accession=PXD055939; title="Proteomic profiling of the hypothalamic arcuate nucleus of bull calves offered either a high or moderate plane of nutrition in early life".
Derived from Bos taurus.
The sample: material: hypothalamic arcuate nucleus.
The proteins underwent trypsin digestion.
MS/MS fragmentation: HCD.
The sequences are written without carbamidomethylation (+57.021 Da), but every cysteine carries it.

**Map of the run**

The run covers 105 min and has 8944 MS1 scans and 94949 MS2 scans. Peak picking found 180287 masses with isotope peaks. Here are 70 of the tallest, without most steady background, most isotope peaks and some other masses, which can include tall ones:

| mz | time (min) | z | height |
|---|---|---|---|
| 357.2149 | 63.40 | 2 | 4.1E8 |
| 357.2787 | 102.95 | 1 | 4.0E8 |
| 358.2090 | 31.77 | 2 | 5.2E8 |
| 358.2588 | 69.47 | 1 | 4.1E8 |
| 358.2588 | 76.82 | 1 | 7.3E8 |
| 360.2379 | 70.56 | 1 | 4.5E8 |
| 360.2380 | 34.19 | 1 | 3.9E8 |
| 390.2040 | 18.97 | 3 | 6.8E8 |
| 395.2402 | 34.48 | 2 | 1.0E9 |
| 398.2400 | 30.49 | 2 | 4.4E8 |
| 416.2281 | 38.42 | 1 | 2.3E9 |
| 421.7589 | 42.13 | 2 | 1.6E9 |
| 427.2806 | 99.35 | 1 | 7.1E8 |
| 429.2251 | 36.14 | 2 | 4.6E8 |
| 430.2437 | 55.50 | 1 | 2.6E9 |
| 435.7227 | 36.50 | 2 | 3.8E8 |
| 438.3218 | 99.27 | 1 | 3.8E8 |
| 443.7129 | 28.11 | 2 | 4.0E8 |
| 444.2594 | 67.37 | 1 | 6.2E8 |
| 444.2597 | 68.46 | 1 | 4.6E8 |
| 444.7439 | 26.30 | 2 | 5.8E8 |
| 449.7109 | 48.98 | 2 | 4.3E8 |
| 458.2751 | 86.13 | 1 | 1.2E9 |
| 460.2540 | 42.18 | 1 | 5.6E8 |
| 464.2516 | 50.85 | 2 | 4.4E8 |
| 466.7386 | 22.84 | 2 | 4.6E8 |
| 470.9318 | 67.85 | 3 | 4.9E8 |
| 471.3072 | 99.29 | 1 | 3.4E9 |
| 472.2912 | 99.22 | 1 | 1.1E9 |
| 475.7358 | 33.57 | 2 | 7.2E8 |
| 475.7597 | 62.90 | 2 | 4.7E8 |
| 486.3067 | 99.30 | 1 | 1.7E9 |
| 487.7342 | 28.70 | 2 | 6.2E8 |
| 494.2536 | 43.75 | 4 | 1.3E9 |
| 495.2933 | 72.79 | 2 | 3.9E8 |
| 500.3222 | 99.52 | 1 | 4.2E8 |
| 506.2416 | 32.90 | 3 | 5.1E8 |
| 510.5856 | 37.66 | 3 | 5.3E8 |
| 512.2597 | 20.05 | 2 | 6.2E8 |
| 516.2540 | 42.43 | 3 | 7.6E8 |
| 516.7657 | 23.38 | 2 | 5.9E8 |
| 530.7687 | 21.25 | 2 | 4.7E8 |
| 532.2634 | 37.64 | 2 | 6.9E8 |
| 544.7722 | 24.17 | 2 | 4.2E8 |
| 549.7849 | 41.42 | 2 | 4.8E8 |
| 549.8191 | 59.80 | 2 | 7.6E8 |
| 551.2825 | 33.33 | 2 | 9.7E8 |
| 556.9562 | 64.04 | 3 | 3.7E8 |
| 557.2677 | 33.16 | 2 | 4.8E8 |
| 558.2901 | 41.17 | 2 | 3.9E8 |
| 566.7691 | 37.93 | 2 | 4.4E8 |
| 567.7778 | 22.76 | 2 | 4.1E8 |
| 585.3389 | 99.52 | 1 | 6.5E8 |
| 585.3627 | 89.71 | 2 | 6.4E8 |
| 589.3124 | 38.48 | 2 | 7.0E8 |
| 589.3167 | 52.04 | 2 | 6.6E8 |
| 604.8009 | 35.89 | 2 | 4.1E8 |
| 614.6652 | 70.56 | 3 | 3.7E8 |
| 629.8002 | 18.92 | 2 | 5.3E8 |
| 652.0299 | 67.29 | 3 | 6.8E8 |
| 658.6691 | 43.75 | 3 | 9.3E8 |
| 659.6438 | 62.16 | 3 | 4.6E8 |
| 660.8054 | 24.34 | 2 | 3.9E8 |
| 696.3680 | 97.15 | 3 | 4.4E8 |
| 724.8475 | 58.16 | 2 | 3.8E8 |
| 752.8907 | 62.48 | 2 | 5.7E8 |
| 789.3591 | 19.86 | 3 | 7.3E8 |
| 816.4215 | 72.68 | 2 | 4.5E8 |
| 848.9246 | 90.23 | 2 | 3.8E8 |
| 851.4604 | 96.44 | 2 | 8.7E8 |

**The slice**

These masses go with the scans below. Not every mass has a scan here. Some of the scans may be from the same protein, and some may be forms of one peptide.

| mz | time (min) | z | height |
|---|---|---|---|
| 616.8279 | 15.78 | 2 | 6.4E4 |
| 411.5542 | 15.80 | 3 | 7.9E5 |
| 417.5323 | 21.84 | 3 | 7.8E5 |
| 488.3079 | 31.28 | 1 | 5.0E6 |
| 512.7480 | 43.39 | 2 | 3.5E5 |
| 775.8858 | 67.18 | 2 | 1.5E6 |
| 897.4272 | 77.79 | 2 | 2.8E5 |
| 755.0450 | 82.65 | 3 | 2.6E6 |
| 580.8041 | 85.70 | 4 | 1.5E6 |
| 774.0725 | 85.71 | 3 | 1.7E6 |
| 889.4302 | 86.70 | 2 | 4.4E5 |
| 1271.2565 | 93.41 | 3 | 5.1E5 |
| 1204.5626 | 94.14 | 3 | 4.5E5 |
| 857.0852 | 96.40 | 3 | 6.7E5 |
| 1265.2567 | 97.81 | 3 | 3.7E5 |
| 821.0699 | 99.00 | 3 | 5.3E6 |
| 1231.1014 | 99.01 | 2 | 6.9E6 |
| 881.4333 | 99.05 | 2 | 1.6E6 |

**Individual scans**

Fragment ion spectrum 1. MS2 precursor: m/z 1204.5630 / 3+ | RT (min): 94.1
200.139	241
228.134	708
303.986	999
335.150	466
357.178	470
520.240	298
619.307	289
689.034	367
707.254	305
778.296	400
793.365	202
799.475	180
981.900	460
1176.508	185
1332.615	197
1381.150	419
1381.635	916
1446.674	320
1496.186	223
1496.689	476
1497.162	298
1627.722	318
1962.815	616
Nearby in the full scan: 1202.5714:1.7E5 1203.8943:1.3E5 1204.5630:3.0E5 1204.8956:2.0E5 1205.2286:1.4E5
Fragment annotation: nothing assigned
Rank 1: unassigned

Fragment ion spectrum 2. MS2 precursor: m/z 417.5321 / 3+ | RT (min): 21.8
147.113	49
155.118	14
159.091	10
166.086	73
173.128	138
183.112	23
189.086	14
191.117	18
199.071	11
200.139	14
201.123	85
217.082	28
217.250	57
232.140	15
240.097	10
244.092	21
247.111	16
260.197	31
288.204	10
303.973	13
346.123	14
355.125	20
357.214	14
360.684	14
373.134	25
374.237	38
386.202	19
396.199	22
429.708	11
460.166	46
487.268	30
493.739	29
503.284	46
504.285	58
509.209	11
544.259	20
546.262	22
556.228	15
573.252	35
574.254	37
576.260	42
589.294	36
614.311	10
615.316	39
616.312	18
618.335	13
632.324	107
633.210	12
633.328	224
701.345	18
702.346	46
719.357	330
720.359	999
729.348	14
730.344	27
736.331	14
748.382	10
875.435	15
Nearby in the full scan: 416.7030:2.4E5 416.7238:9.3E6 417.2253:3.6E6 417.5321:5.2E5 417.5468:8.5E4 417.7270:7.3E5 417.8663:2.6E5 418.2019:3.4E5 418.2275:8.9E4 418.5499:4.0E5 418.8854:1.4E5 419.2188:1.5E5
Fragment annotation: 147.113: y1, 159.091: W immonium, 183.112: b2-CH4SO, 247.111: b2, 396.199: prec-CH4SO^3, 429.708: y6-NH3^2, 493.739: y7-H2O^2, 544.259: y8-CH4SO^2, 576.260: y8^2, 618.335: y4, 875.435: y6
Rank 1: VM[Oxidation]EQEWREK, 0.90

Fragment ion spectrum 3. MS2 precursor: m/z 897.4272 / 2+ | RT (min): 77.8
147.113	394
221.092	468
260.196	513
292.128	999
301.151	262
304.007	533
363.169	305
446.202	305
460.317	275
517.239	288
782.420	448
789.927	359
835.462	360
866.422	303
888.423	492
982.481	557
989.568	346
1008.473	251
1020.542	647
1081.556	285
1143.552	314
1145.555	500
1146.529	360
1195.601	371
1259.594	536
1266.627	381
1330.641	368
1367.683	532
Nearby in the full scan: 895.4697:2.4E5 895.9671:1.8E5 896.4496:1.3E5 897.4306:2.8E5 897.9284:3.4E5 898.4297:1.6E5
Fragment annotation: 147.113: y1, 221.092: b2, 260.196: y2, 292.128: b3, 301.151: int. GAAT, 363.169: b4, 446.202: b5-H2O, 460.317: y4, 517.239: b6-H2O, 835.462: y7, 888.423: prec-H2O^2, 982.481: y8, 1081.556: y9-CH4SO, 1145.555: y9, 1195.601: y10-CH4SO, 1259.594: y10, 1330.641: y11, 1367.683: y12-CH4SO
Rank 1: YGAATANYM[Oxidation]EVM[Oxidation]SLLK, 0.99

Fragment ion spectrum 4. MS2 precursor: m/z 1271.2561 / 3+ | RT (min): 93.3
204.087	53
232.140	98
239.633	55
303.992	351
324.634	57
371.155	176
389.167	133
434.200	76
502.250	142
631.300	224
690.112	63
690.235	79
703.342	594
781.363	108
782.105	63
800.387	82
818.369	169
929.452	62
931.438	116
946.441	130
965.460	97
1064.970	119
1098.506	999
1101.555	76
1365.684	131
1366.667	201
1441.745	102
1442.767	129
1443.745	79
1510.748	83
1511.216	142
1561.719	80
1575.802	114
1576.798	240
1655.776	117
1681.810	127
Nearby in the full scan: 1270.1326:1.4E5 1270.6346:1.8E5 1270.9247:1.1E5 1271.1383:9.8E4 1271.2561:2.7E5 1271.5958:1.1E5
Fragment annotation: 232.140: y2, 371.155: b4-H2O, 389.167: b4, 434.200: y4, 502.250: b5, 703.342: y7, 781.363: y15^2, 818.369: y8, 931.438: y9, 1064.970: y20^2, 1101.555: y11, 1561.719: y15, 1681.810: b16
Rank 1: DTTAICQPSAGVHIVMPGYYSPESM[Oxidation]GLLDPATSDGR with an M+2 precursor, 0.75; else DTTAICQPSAGVHIVMPGYYSP[Oxidation]ESMGLLDPATSDGR with an M+2 precursor, 0.10
These differ only in where the modification sits.

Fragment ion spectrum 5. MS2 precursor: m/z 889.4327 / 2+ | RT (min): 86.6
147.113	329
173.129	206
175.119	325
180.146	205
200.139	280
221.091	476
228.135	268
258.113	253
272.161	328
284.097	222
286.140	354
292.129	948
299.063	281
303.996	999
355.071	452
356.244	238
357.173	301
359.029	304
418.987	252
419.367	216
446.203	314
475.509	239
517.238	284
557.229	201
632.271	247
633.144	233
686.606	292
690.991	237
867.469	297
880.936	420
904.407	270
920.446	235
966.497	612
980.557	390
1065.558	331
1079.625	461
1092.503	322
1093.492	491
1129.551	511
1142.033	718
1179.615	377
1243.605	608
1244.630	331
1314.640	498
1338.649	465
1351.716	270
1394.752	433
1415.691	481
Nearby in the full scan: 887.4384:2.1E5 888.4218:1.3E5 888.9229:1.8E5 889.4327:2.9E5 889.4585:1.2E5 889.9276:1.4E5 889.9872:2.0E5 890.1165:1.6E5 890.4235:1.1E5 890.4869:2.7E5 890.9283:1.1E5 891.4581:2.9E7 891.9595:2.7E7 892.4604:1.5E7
Against scan 3, this peptide measures about 15.99 Da lighter. Recurring here: that scan's b2, b3 and y1. Moved by the same mass: scan 3's y8 to 966.497, y9 to 1129.551, y10 to 1243.605, y11 to 1314.640.
Fragment annotation: 147.113: y1, 221.091: b2, 292.129: b3, 446.203: b5-H2O, 517.238: b6-H2O, 632.271: b7-NH3, 966.497: y8, 1065.558: y9-CH4SO, 1129.551: y9, 1243.605: y10, 1314.640: y11, 1415.691: y12
Rank 1: YGAATANYMEVM[Oxidation]SLLK, 0.75; else YGAATANYM[Oxidation]EVMSLLK, 0.25
These differ only in where the modification sits.
Probably mixed in: GLDVDSLVIEHIQVNK [z=2] - 286.140: b3, 867.469: y7, 980.557: y8, 1079.625: y9

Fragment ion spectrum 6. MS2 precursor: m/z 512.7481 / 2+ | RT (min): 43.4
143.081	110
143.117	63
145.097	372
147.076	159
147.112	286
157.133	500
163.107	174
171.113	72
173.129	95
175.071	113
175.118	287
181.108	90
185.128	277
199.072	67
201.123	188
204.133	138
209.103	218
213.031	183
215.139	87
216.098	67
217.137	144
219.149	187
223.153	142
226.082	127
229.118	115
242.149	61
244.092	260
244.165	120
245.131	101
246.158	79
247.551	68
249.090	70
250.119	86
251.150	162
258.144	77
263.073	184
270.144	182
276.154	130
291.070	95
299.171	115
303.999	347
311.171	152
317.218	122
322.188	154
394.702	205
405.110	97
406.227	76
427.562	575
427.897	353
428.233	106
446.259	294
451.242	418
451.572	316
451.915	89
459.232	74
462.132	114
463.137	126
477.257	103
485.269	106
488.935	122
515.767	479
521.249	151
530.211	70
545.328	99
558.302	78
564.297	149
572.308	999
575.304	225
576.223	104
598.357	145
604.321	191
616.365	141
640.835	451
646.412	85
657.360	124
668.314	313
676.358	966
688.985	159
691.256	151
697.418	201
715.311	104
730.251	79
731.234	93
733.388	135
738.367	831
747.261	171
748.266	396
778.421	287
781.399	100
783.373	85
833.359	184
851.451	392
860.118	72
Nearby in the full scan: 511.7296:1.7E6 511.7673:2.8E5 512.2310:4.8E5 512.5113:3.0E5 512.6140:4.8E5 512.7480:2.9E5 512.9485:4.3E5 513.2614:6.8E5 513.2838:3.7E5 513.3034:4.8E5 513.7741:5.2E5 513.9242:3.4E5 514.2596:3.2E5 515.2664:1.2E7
Fragment annotation: 175.118: y1, 216.098: a2, 226.082: b2-H2O, 244.092: b2, 246.158: y2, 521.249: y4, 604.321: y5-CH4SO, 668.314: y5, 781.399: y6
Rank 1: ENIFQM[Oxidation]AR, 0.90

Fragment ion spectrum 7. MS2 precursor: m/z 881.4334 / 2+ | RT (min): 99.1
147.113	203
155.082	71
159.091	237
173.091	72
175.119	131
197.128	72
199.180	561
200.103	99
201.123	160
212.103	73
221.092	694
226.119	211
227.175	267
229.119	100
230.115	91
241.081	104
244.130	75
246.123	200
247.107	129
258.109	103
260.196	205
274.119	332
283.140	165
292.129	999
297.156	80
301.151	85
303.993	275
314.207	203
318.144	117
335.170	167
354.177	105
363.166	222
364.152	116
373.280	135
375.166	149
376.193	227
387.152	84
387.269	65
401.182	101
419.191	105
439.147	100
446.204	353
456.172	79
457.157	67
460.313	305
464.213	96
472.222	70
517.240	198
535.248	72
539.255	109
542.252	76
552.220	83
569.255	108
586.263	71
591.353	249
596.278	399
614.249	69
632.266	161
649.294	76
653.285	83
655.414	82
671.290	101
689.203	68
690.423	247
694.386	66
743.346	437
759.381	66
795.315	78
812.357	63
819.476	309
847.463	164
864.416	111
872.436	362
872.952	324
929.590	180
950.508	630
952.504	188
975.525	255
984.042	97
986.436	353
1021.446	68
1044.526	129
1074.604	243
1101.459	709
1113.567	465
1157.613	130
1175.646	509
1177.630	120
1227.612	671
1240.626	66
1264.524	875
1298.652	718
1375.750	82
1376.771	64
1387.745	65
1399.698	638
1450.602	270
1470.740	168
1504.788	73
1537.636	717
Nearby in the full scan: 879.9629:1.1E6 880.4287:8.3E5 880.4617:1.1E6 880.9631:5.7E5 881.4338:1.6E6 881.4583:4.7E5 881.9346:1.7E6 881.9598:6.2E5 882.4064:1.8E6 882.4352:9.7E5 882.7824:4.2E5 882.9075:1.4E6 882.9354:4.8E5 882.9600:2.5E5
Relative to scan 3, the neutral mass is about 31.99 Da lighter. The peaks in common include scan 3's b2, b3, b4, y1, y2 and y4. Moved by the same mass: scan 3's y8 to 950.508, y9 to 1113.567, y10 to 1227.612, y11 to 1298.652.
Fragment annotation: 147.113: y1, 155.082: int. AT-H2O, 173.091: int. AT, 200.103: int. GAA, 201.123: int. SL, 221.092: b2, 226.119: int. AAT-H2O, 229.119: int. EV, 244.130: int. AAT, 260.196: y2, 274.119: b3-H2O, 292.129: b3, 301.151: int. GAAT, 335.170: a4, 363.166: b4, 373.280: y3, 446.204: b5-H2O, 460.313: y4, 464.213: b5, 517.240: b6-H2O, 535.248: b6, 591.353: y5, 632.266: b7-NH3, 649.294: b7, 690.423: y6, 812.357: b8, 872.436: prec-H2O^2, 950.508: y8, 1113.567: y9, 1227.612: y10, 1298.652: y11, 1399.698: y12, 1470.740: y13
Rank 1: YGAATANYMEVMSLLK, 0.99
Probably mixed in: LISWYDNEFGYSNR [z=2] - 175.119: y1, 227.175: b2, 314.207: b3, 376.193: y3, 539.255: y4, 596.278: y5, 743.346: y6, 986.436: y8, 1101.459: y9, 1264.524: y10, 1450.602: y11, 1537.636: y12

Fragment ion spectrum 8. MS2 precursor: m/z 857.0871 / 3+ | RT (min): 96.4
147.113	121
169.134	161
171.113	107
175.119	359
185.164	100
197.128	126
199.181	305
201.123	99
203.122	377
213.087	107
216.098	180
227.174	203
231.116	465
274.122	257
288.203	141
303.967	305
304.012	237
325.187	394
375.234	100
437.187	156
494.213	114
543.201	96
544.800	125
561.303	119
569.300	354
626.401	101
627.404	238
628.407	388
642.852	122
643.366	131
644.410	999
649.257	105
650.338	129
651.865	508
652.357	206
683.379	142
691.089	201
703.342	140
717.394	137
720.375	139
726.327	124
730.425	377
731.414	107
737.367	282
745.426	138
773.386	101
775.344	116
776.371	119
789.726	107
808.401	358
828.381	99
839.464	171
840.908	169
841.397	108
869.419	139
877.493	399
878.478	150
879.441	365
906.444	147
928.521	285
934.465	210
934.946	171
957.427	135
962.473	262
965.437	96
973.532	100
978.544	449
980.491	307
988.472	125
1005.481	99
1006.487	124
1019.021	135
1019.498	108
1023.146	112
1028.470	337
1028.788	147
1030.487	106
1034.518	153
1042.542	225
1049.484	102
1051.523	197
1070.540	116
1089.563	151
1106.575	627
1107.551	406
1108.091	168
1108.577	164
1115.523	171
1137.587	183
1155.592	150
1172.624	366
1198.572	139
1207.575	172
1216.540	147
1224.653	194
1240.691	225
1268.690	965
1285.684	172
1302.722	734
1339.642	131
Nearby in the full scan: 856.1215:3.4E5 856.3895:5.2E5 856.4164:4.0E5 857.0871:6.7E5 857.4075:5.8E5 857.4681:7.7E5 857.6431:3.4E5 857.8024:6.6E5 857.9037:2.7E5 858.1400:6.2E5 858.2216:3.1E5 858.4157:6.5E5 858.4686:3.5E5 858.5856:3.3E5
Fragment annotation: 175.119: y1, 216.098: b2, 375.234: y3, 561.303: y5, 745.426: y7, 879.441: y19-NH3^2, 962.473: y9, 988.472: b9-NH3, 1005.481: b9, 1006.487: b9+i, 1049.484: y10, 1207.575: y12
Rank 1: NTSEFDVLVIGGGATGSGCALDAVTR with an M+2 precursor, 0.75

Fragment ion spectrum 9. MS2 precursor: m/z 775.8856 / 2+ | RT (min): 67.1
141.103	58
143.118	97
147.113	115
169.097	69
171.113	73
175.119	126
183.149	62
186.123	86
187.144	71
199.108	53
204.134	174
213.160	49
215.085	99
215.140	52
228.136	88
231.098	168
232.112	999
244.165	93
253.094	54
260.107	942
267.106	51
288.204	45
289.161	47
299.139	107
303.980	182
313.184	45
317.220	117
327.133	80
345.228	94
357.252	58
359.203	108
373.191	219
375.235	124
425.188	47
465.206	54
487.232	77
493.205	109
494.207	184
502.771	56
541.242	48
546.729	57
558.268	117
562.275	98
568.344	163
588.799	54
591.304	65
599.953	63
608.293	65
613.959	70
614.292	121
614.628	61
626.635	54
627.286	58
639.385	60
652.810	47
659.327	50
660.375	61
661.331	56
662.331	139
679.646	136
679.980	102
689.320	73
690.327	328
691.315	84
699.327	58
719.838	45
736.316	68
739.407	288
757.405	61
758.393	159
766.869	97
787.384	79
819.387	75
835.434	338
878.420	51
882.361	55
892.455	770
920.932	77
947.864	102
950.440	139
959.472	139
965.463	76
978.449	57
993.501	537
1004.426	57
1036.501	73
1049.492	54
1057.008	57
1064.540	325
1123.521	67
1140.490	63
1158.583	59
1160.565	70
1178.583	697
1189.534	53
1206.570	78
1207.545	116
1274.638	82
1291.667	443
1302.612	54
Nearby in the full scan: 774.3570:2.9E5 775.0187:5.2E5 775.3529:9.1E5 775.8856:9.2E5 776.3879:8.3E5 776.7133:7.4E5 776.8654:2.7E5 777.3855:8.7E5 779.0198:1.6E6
Fragment annotation: 175.119: y1, 213.160: int. VI, 228.136: int. IN, 232.112: a2, 260.107: b2, 373.191: b3, 375.235: y3, 487.232: b4, 541.242: b5-NH3, 558.268: b5, 835.434: y7, 892.455: y8, 993.501: y9, 1064.540: y10, 1160.565: y11-H2O, 1178.583: y11, 1274.638: y12-NH3, 1291.667: y12
Rank 1: CVINATGPFTDTVR, 0.99

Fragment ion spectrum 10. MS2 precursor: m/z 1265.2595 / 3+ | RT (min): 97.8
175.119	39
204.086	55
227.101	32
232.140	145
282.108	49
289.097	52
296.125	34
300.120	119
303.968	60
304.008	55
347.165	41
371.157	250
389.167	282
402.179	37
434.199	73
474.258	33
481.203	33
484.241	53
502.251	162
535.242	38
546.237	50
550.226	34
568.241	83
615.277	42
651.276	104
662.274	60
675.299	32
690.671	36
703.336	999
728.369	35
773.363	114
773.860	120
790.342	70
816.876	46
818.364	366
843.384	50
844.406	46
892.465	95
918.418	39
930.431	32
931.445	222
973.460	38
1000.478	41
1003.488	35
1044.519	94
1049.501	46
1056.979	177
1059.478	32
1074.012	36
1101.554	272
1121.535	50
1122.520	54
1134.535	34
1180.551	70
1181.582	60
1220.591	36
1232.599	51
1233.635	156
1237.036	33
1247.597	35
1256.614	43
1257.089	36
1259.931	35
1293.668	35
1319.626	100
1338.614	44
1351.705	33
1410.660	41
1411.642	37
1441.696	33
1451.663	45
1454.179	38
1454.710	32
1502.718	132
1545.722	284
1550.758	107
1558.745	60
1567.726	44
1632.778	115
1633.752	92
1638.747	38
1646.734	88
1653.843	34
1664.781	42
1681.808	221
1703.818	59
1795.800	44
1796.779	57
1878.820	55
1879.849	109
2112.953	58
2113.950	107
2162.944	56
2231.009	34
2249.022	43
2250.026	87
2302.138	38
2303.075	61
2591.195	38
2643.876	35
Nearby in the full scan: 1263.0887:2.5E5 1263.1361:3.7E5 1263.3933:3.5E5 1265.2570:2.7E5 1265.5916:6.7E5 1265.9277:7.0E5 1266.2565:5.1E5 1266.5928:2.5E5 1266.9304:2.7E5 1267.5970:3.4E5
Fragment annotation: 175.119: y1, 227.101: int. PE, 232.140: y2, 289.097: int. CQ, 300.120: b3-H2O, 347.165: y3, 371.157: b4-H2O, 389.167: b4, 402.179: int. ICQ, 434.199: y4, 474.258: a5, 484.241: b5-H2O, 502.251: b5, 535.242: y5, 568.241: int. PGYYS, 615.277: int. PESMGL, 662.274: b6, 703.336: y7, 773.363: y15^2, 773.860: y15^2+i, 790.342: b7, 816.876: y16^2, 818.364: y8, 931.445: y9, 1044.519: y10, 1056.979: y20^2, 1101.554: y11, 1122.520: y21^2, 1232.599: y12, 1319.626: y13, 1338.614: b13, 1410.660: y27^2, 1454.179: y28^2, 1502.718: y29^2, 1545.722: y15, 1550.758: b15, 1632.778: y16, 1646.734: y31^2, 1664.781: b16-NH3, 1681.808: b16, 1795.800: y17, 2112.953: y20, 2113.950: y20+i, 2231.009: b21-H2O, 2249.022: b21, 2250.026: b21+i
Rank 1: DTTAICQPSAGVHIVMPGYYSPESMGLLDPATSDGR, 0.99

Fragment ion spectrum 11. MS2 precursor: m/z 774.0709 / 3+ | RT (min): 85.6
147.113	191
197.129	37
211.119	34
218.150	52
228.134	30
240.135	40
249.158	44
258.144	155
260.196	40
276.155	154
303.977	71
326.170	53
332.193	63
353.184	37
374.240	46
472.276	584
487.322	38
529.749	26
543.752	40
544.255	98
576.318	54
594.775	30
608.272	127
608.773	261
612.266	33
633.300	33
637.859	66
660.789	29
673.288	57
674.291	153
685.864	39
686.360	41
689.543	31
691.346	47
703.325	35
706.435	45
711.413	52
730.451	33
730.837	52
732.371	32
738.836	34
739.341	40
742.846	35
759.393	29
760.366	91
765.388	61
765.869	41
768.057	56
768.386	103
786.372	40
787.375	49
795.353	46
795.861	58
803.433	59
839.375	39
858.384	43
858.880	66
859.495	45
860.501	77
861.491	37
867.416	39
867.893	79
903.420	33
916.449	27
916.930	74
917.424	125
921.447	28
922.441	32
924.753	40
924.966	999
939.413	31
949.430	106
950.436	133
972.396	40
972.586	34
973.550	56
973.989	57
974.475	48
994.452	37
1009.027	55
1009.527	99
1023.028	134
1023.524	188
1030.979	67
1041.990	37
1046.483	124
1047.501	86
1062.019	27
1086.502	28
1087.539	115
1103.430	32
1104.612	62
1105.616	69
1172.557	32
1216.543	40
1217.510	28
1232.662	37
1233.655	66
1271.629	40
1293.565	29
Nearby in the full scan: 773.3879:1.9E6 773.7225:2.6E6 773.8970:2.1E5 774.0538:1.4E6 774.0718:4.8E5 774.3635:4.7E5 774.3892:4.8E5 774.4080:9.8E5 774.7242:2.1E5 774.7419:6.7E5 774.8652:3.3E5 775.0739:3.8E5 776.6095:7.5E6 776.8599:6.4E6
Fragment annotation: 147.113: y1, 211.119: b2-NH3, 258.144: y2-H2O, 276.155: y2, 326.170: int. LDP, 472.276: y4, 633.300: b5, 637.859: y11^2, 686.360: y12-H2O^2, 768.386: prec-NH3^3, 916.449: b16-NH3^2, 924.966: b16^2, 1023.028: b18^2, 1023.524: b18^2+i, 1046.483: b9, 1087.539: b19^2
Rank 1: ARFEELNADLFRGTLDPVEK, 0.85
Probably mixed in: TREGNDLYHEMIESGVINLK [z=3] - 260.196: y2, 374.240: y3, 487.322: y4, 673.288: b6, 786.372: b7, 949.430: b8, 1086.502: b9, 1232.662: y11

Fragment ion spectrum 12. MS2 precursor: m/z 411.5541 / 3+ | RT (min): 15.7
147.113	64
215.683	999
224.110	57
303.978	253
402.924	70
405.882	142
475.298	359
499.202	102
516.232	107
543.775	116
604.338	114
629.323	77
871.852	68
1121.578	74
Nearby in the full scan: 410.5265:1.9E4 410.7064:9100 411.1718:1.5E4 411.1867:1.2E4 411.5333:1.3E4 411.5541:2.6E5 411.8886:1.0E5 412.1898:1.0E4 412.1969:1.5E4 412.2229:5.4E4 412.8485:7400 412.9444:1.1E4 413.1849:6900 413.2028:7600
Fragment annotation: 147.113: y1, 405.882: prec-NH3^3, 475.298: y4, 499.202: b4-NH3, 516.232: b4, 543.775: b9^2, 604.338: y5, 629.323: b5
Rank 1: KEEELETARK, 0.90

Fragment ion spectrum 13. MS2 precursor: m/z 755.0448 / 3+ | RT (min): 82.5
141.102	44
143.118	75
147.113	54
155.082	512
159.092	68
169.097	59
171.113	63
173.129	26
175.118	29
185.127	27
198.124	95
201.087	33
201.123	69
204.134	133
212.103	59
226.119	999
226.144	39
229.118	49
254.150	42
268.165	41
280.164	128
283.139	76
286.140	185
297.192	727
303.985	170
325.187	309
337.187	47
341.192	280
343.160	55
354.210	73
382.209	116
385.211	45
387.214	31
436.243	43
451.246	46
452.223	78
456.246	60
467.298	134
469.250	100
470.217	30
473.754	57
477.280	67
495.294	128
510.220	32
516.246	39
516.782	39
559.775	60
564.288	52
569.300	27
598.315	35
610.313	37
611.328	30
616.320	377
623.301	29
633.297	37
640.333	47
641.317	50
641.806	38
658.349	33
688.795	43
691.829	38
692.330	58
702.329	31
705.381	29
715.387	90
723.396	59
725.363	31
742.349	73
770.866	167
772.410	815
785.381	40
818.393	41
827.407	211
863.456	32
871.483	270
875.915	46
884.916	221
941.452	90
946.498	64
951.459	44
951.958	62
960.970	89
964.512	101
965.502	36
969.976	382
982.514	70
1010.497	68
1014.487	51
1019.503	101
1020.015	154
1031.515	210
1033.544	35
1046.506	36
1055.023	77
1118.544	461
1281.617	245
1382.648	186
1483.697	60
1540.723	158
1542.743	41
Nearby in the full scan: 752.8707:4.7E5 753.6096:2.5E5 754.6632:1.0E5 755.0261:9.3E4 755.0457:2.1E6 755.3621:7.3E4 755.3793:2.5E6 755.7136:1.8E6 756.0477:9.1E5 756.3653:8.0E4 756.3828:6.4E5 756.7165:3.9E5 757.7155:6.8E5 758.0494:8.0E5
Fragment annotation: 141.102: int. PA-CO, 143.118: int. AV-CO, 147.113: y1, 155.082: b2, 169.097: int. PA, 171.113: int. AV, 198.124: a3, 201.123: int. ID-CO, 204.134: y2, 226.119: b3, 229.118: int. ID, 268.165: int. PAV, 286.140: int. GID, 297.192: a4, 325.187: b4, 341.192: y3, 382.209: b5, 385.211: int. VGID, 436.243: y8^2, 452.223: y4-NH3, 467.298: a6, 469.250: y4, 470.217: int. FQHG, 477.280: b6-H2O, 495.294: b6, 559.775: y10^2, 610.313: b7, 616.320: y5, 641.317: y11^2, 691.829: y12^2, 692.330: y12^2+i, 705.381: b8-H2O, 715.387: y6, 723.396: b8, 742.349: y13^2, 770.866: y14^2, 772.410: y7, 818.393: y15-H2O^2, 827.407: y15^2, 863.456: b10-H2O, 871.483: y8, 875.915: y16-H2O^2, 884.916: y16^2, 941.452: y17^2, 960.970: y18-H2O^2, 964.512: b11-H2O, 969.976: y18^2, 982.514: b11, 1010.497: y19-H2O^2, 1014.487: y9-NH3, 1019.503: y19^2, 1031.515: y9, 1046.506: y20-NH3^2, 1055.023: y20^2, 1118.544: y10, 1281.617: y11, 1382.648: y12, 1483.697: y13, 1540.723: y14
Rank 1: GPAVGIDLGTTYSCVGVFQHGK, 0.99

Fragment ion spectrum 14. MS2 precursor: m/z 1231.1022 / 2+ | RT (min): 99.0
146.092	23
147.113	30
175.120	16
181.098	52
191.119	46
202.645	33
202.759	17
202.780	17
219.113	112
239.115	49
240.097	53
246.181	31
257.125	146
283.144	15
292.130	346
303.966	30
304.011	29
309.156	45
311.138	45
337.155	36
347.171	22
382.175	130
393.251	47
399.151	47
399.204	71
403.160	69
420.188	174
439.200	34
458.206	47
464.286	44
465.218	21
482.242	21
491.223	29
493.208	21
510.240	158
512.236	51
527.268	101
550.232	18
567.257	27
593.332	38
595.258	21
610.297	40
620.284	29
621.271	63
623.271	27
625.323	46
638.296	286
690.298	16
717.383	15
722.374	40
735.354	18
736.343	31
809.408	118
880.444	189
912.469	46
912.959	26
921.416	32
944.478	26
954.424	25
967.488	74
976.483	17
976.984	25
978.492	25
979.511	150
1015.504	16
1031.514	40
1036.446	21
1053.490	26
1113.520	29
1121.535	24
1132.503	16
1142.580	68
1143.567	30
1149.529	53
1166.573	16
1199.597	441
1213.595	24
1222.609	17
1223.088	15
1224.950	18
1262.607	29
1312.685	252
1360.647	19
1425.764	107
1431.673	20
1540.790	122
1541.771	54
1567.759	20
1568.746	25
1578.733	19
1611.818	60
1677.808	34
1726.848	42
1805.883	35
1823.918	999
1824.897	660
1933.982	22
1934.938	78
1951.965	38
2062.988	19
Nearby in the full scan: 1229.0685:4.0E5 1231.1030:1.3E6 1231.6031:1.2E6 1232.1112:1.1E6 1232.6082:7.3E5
Fragment annotation: 147.113: y1, 191.119: a2, 219.113: b2, 246.181: y2, 257.125: int. QQ, 283.144: int. FY-CO, 292.130: int. YQ, 311.138: int. FY, 382.175: b3, 393.251: y3, 399.151: int. PDAD, 420.188: int. YQQ, 439.200: int. FYQ, 464.286: y4, 482.242: a4, 493.208: b4-NH3, 510.240: b4, 512.236: int. PDADI, 567.257: int. FYQQ, 593.332: y5, 610.297: a5, 620.284: b5-H2O, 621.271: b5-NH3, 625.323: int. PDADII, 638.296: b5, 722.374: y6, 735.354: b6, 809.408: y7, 880.444: y8, 912.469: y17^2, 921.416: b8, 967.488: y18-H2O^2, 976.483: y18^2, 976.984: y18^2+i, 979.511: y9, 1031.514: y19-H2O^2, 1036.446: b9, 1113.520: y20-NH3^2, 1121.535: a10, 1132.503: b10-NH3, 1142.580: y10, 1149.529: b10, 1199.597: y11, 1262.607: b11, 1312.685: y12, 1425.764: y13, 1540.790: y14, 1611.818: y15, 1726.848: y16, 1805.883: y17-H2O, 1823.918: y17, 1933.982: y18-H2O, 1934.938: y18-NH3, 1951.965: y18, 2062.988: y19-NH3
Rank 1: AFYQQPDADIIGYVASEEAFVK, 0.99

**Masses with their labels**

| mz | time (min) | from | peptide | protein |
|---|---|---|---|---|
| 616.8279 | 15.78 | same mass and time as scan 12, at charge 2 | KEEELETARK | GPD2 |
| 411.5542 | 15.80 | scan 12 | KEEELETARK | GPD2 |
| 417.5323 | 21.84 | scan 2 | VM[Oxidation]EQEWREK | CLTB |
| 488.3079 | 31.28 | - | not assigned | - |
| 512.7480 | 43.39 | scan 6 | ENIFQM[Oxidation]AR | SNX27 |
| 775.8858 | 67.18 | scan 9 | CVINATGPFTDTVR | GPD2 |
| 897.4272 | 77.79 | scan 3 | YGAATANYM[Oxidation]EVM[Oxidation]SLLK | GPD2 |
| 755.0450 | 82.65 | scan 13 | GPAVGIDLGTTYSCVGVFQHGK | HSPA8 |
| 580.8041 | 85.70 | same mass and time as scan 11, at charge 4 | ARFEELNADLFRGTLDPVEK | HSPA8 |
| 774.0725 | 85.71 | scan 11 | ARFEELNADLFRGTLDPVEK | HSPA8 |
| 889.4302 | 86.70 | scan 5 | YGAATANYMEVM[Oxidation]SLLK (site uncertain) | GPD2 |
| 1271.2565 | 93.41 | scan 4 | DTTAICQPSAGVHIVMPGYYSPESM[Oxidation]GLLDPATSDGR with an M+2 precursor (site uncertain) | GPD2 |
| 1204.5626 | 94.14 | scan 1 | not assigned | - |
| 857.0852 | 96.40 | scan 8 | NTSEFDVLVIGGGATGSGCALDAVTR with an M+2 precursor (uncertain) | GPD2, if the peptide is right |
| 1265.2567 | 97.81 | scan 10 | DTTAICQPSAGVHIVMPGYYSPESMGLLDPATSDGR | GPD2 |
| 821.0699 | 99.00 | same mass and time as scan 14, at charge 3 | AFYQQPDADIIGYVASEEAFVK | CLTB |
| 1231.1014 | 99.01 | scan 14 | AFYQQPDADIIGYVASEEAFVK | CLTB |
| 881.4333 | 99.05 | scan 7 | YGAATANYMEVMSLLK | GPD2 |

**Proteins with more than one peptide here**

- Scans 2 and 14: 2 peptides of Clathrin light chain B (CLTB, P04975). These scans cover residues 122-130 and 159-180 of its 228 residues.
- Scans 3, 4, 5, 7, 9, 10 and 12: 4 peptides of Glycerol-3-phosphate dehydrogenase, mitochondrial (GPD2, A6QLU1). These scans cover residues 239-254, 285-298, 304-339 and 588-597 of its 727 residues. Scan 8 may belong here too.
- Scans 11 and 13: 2 peptides of Heat shock cognate 71 kDa protein (HSPA8, P19120). These scans cover residues 4-25 and 300-319 of its 650 residues.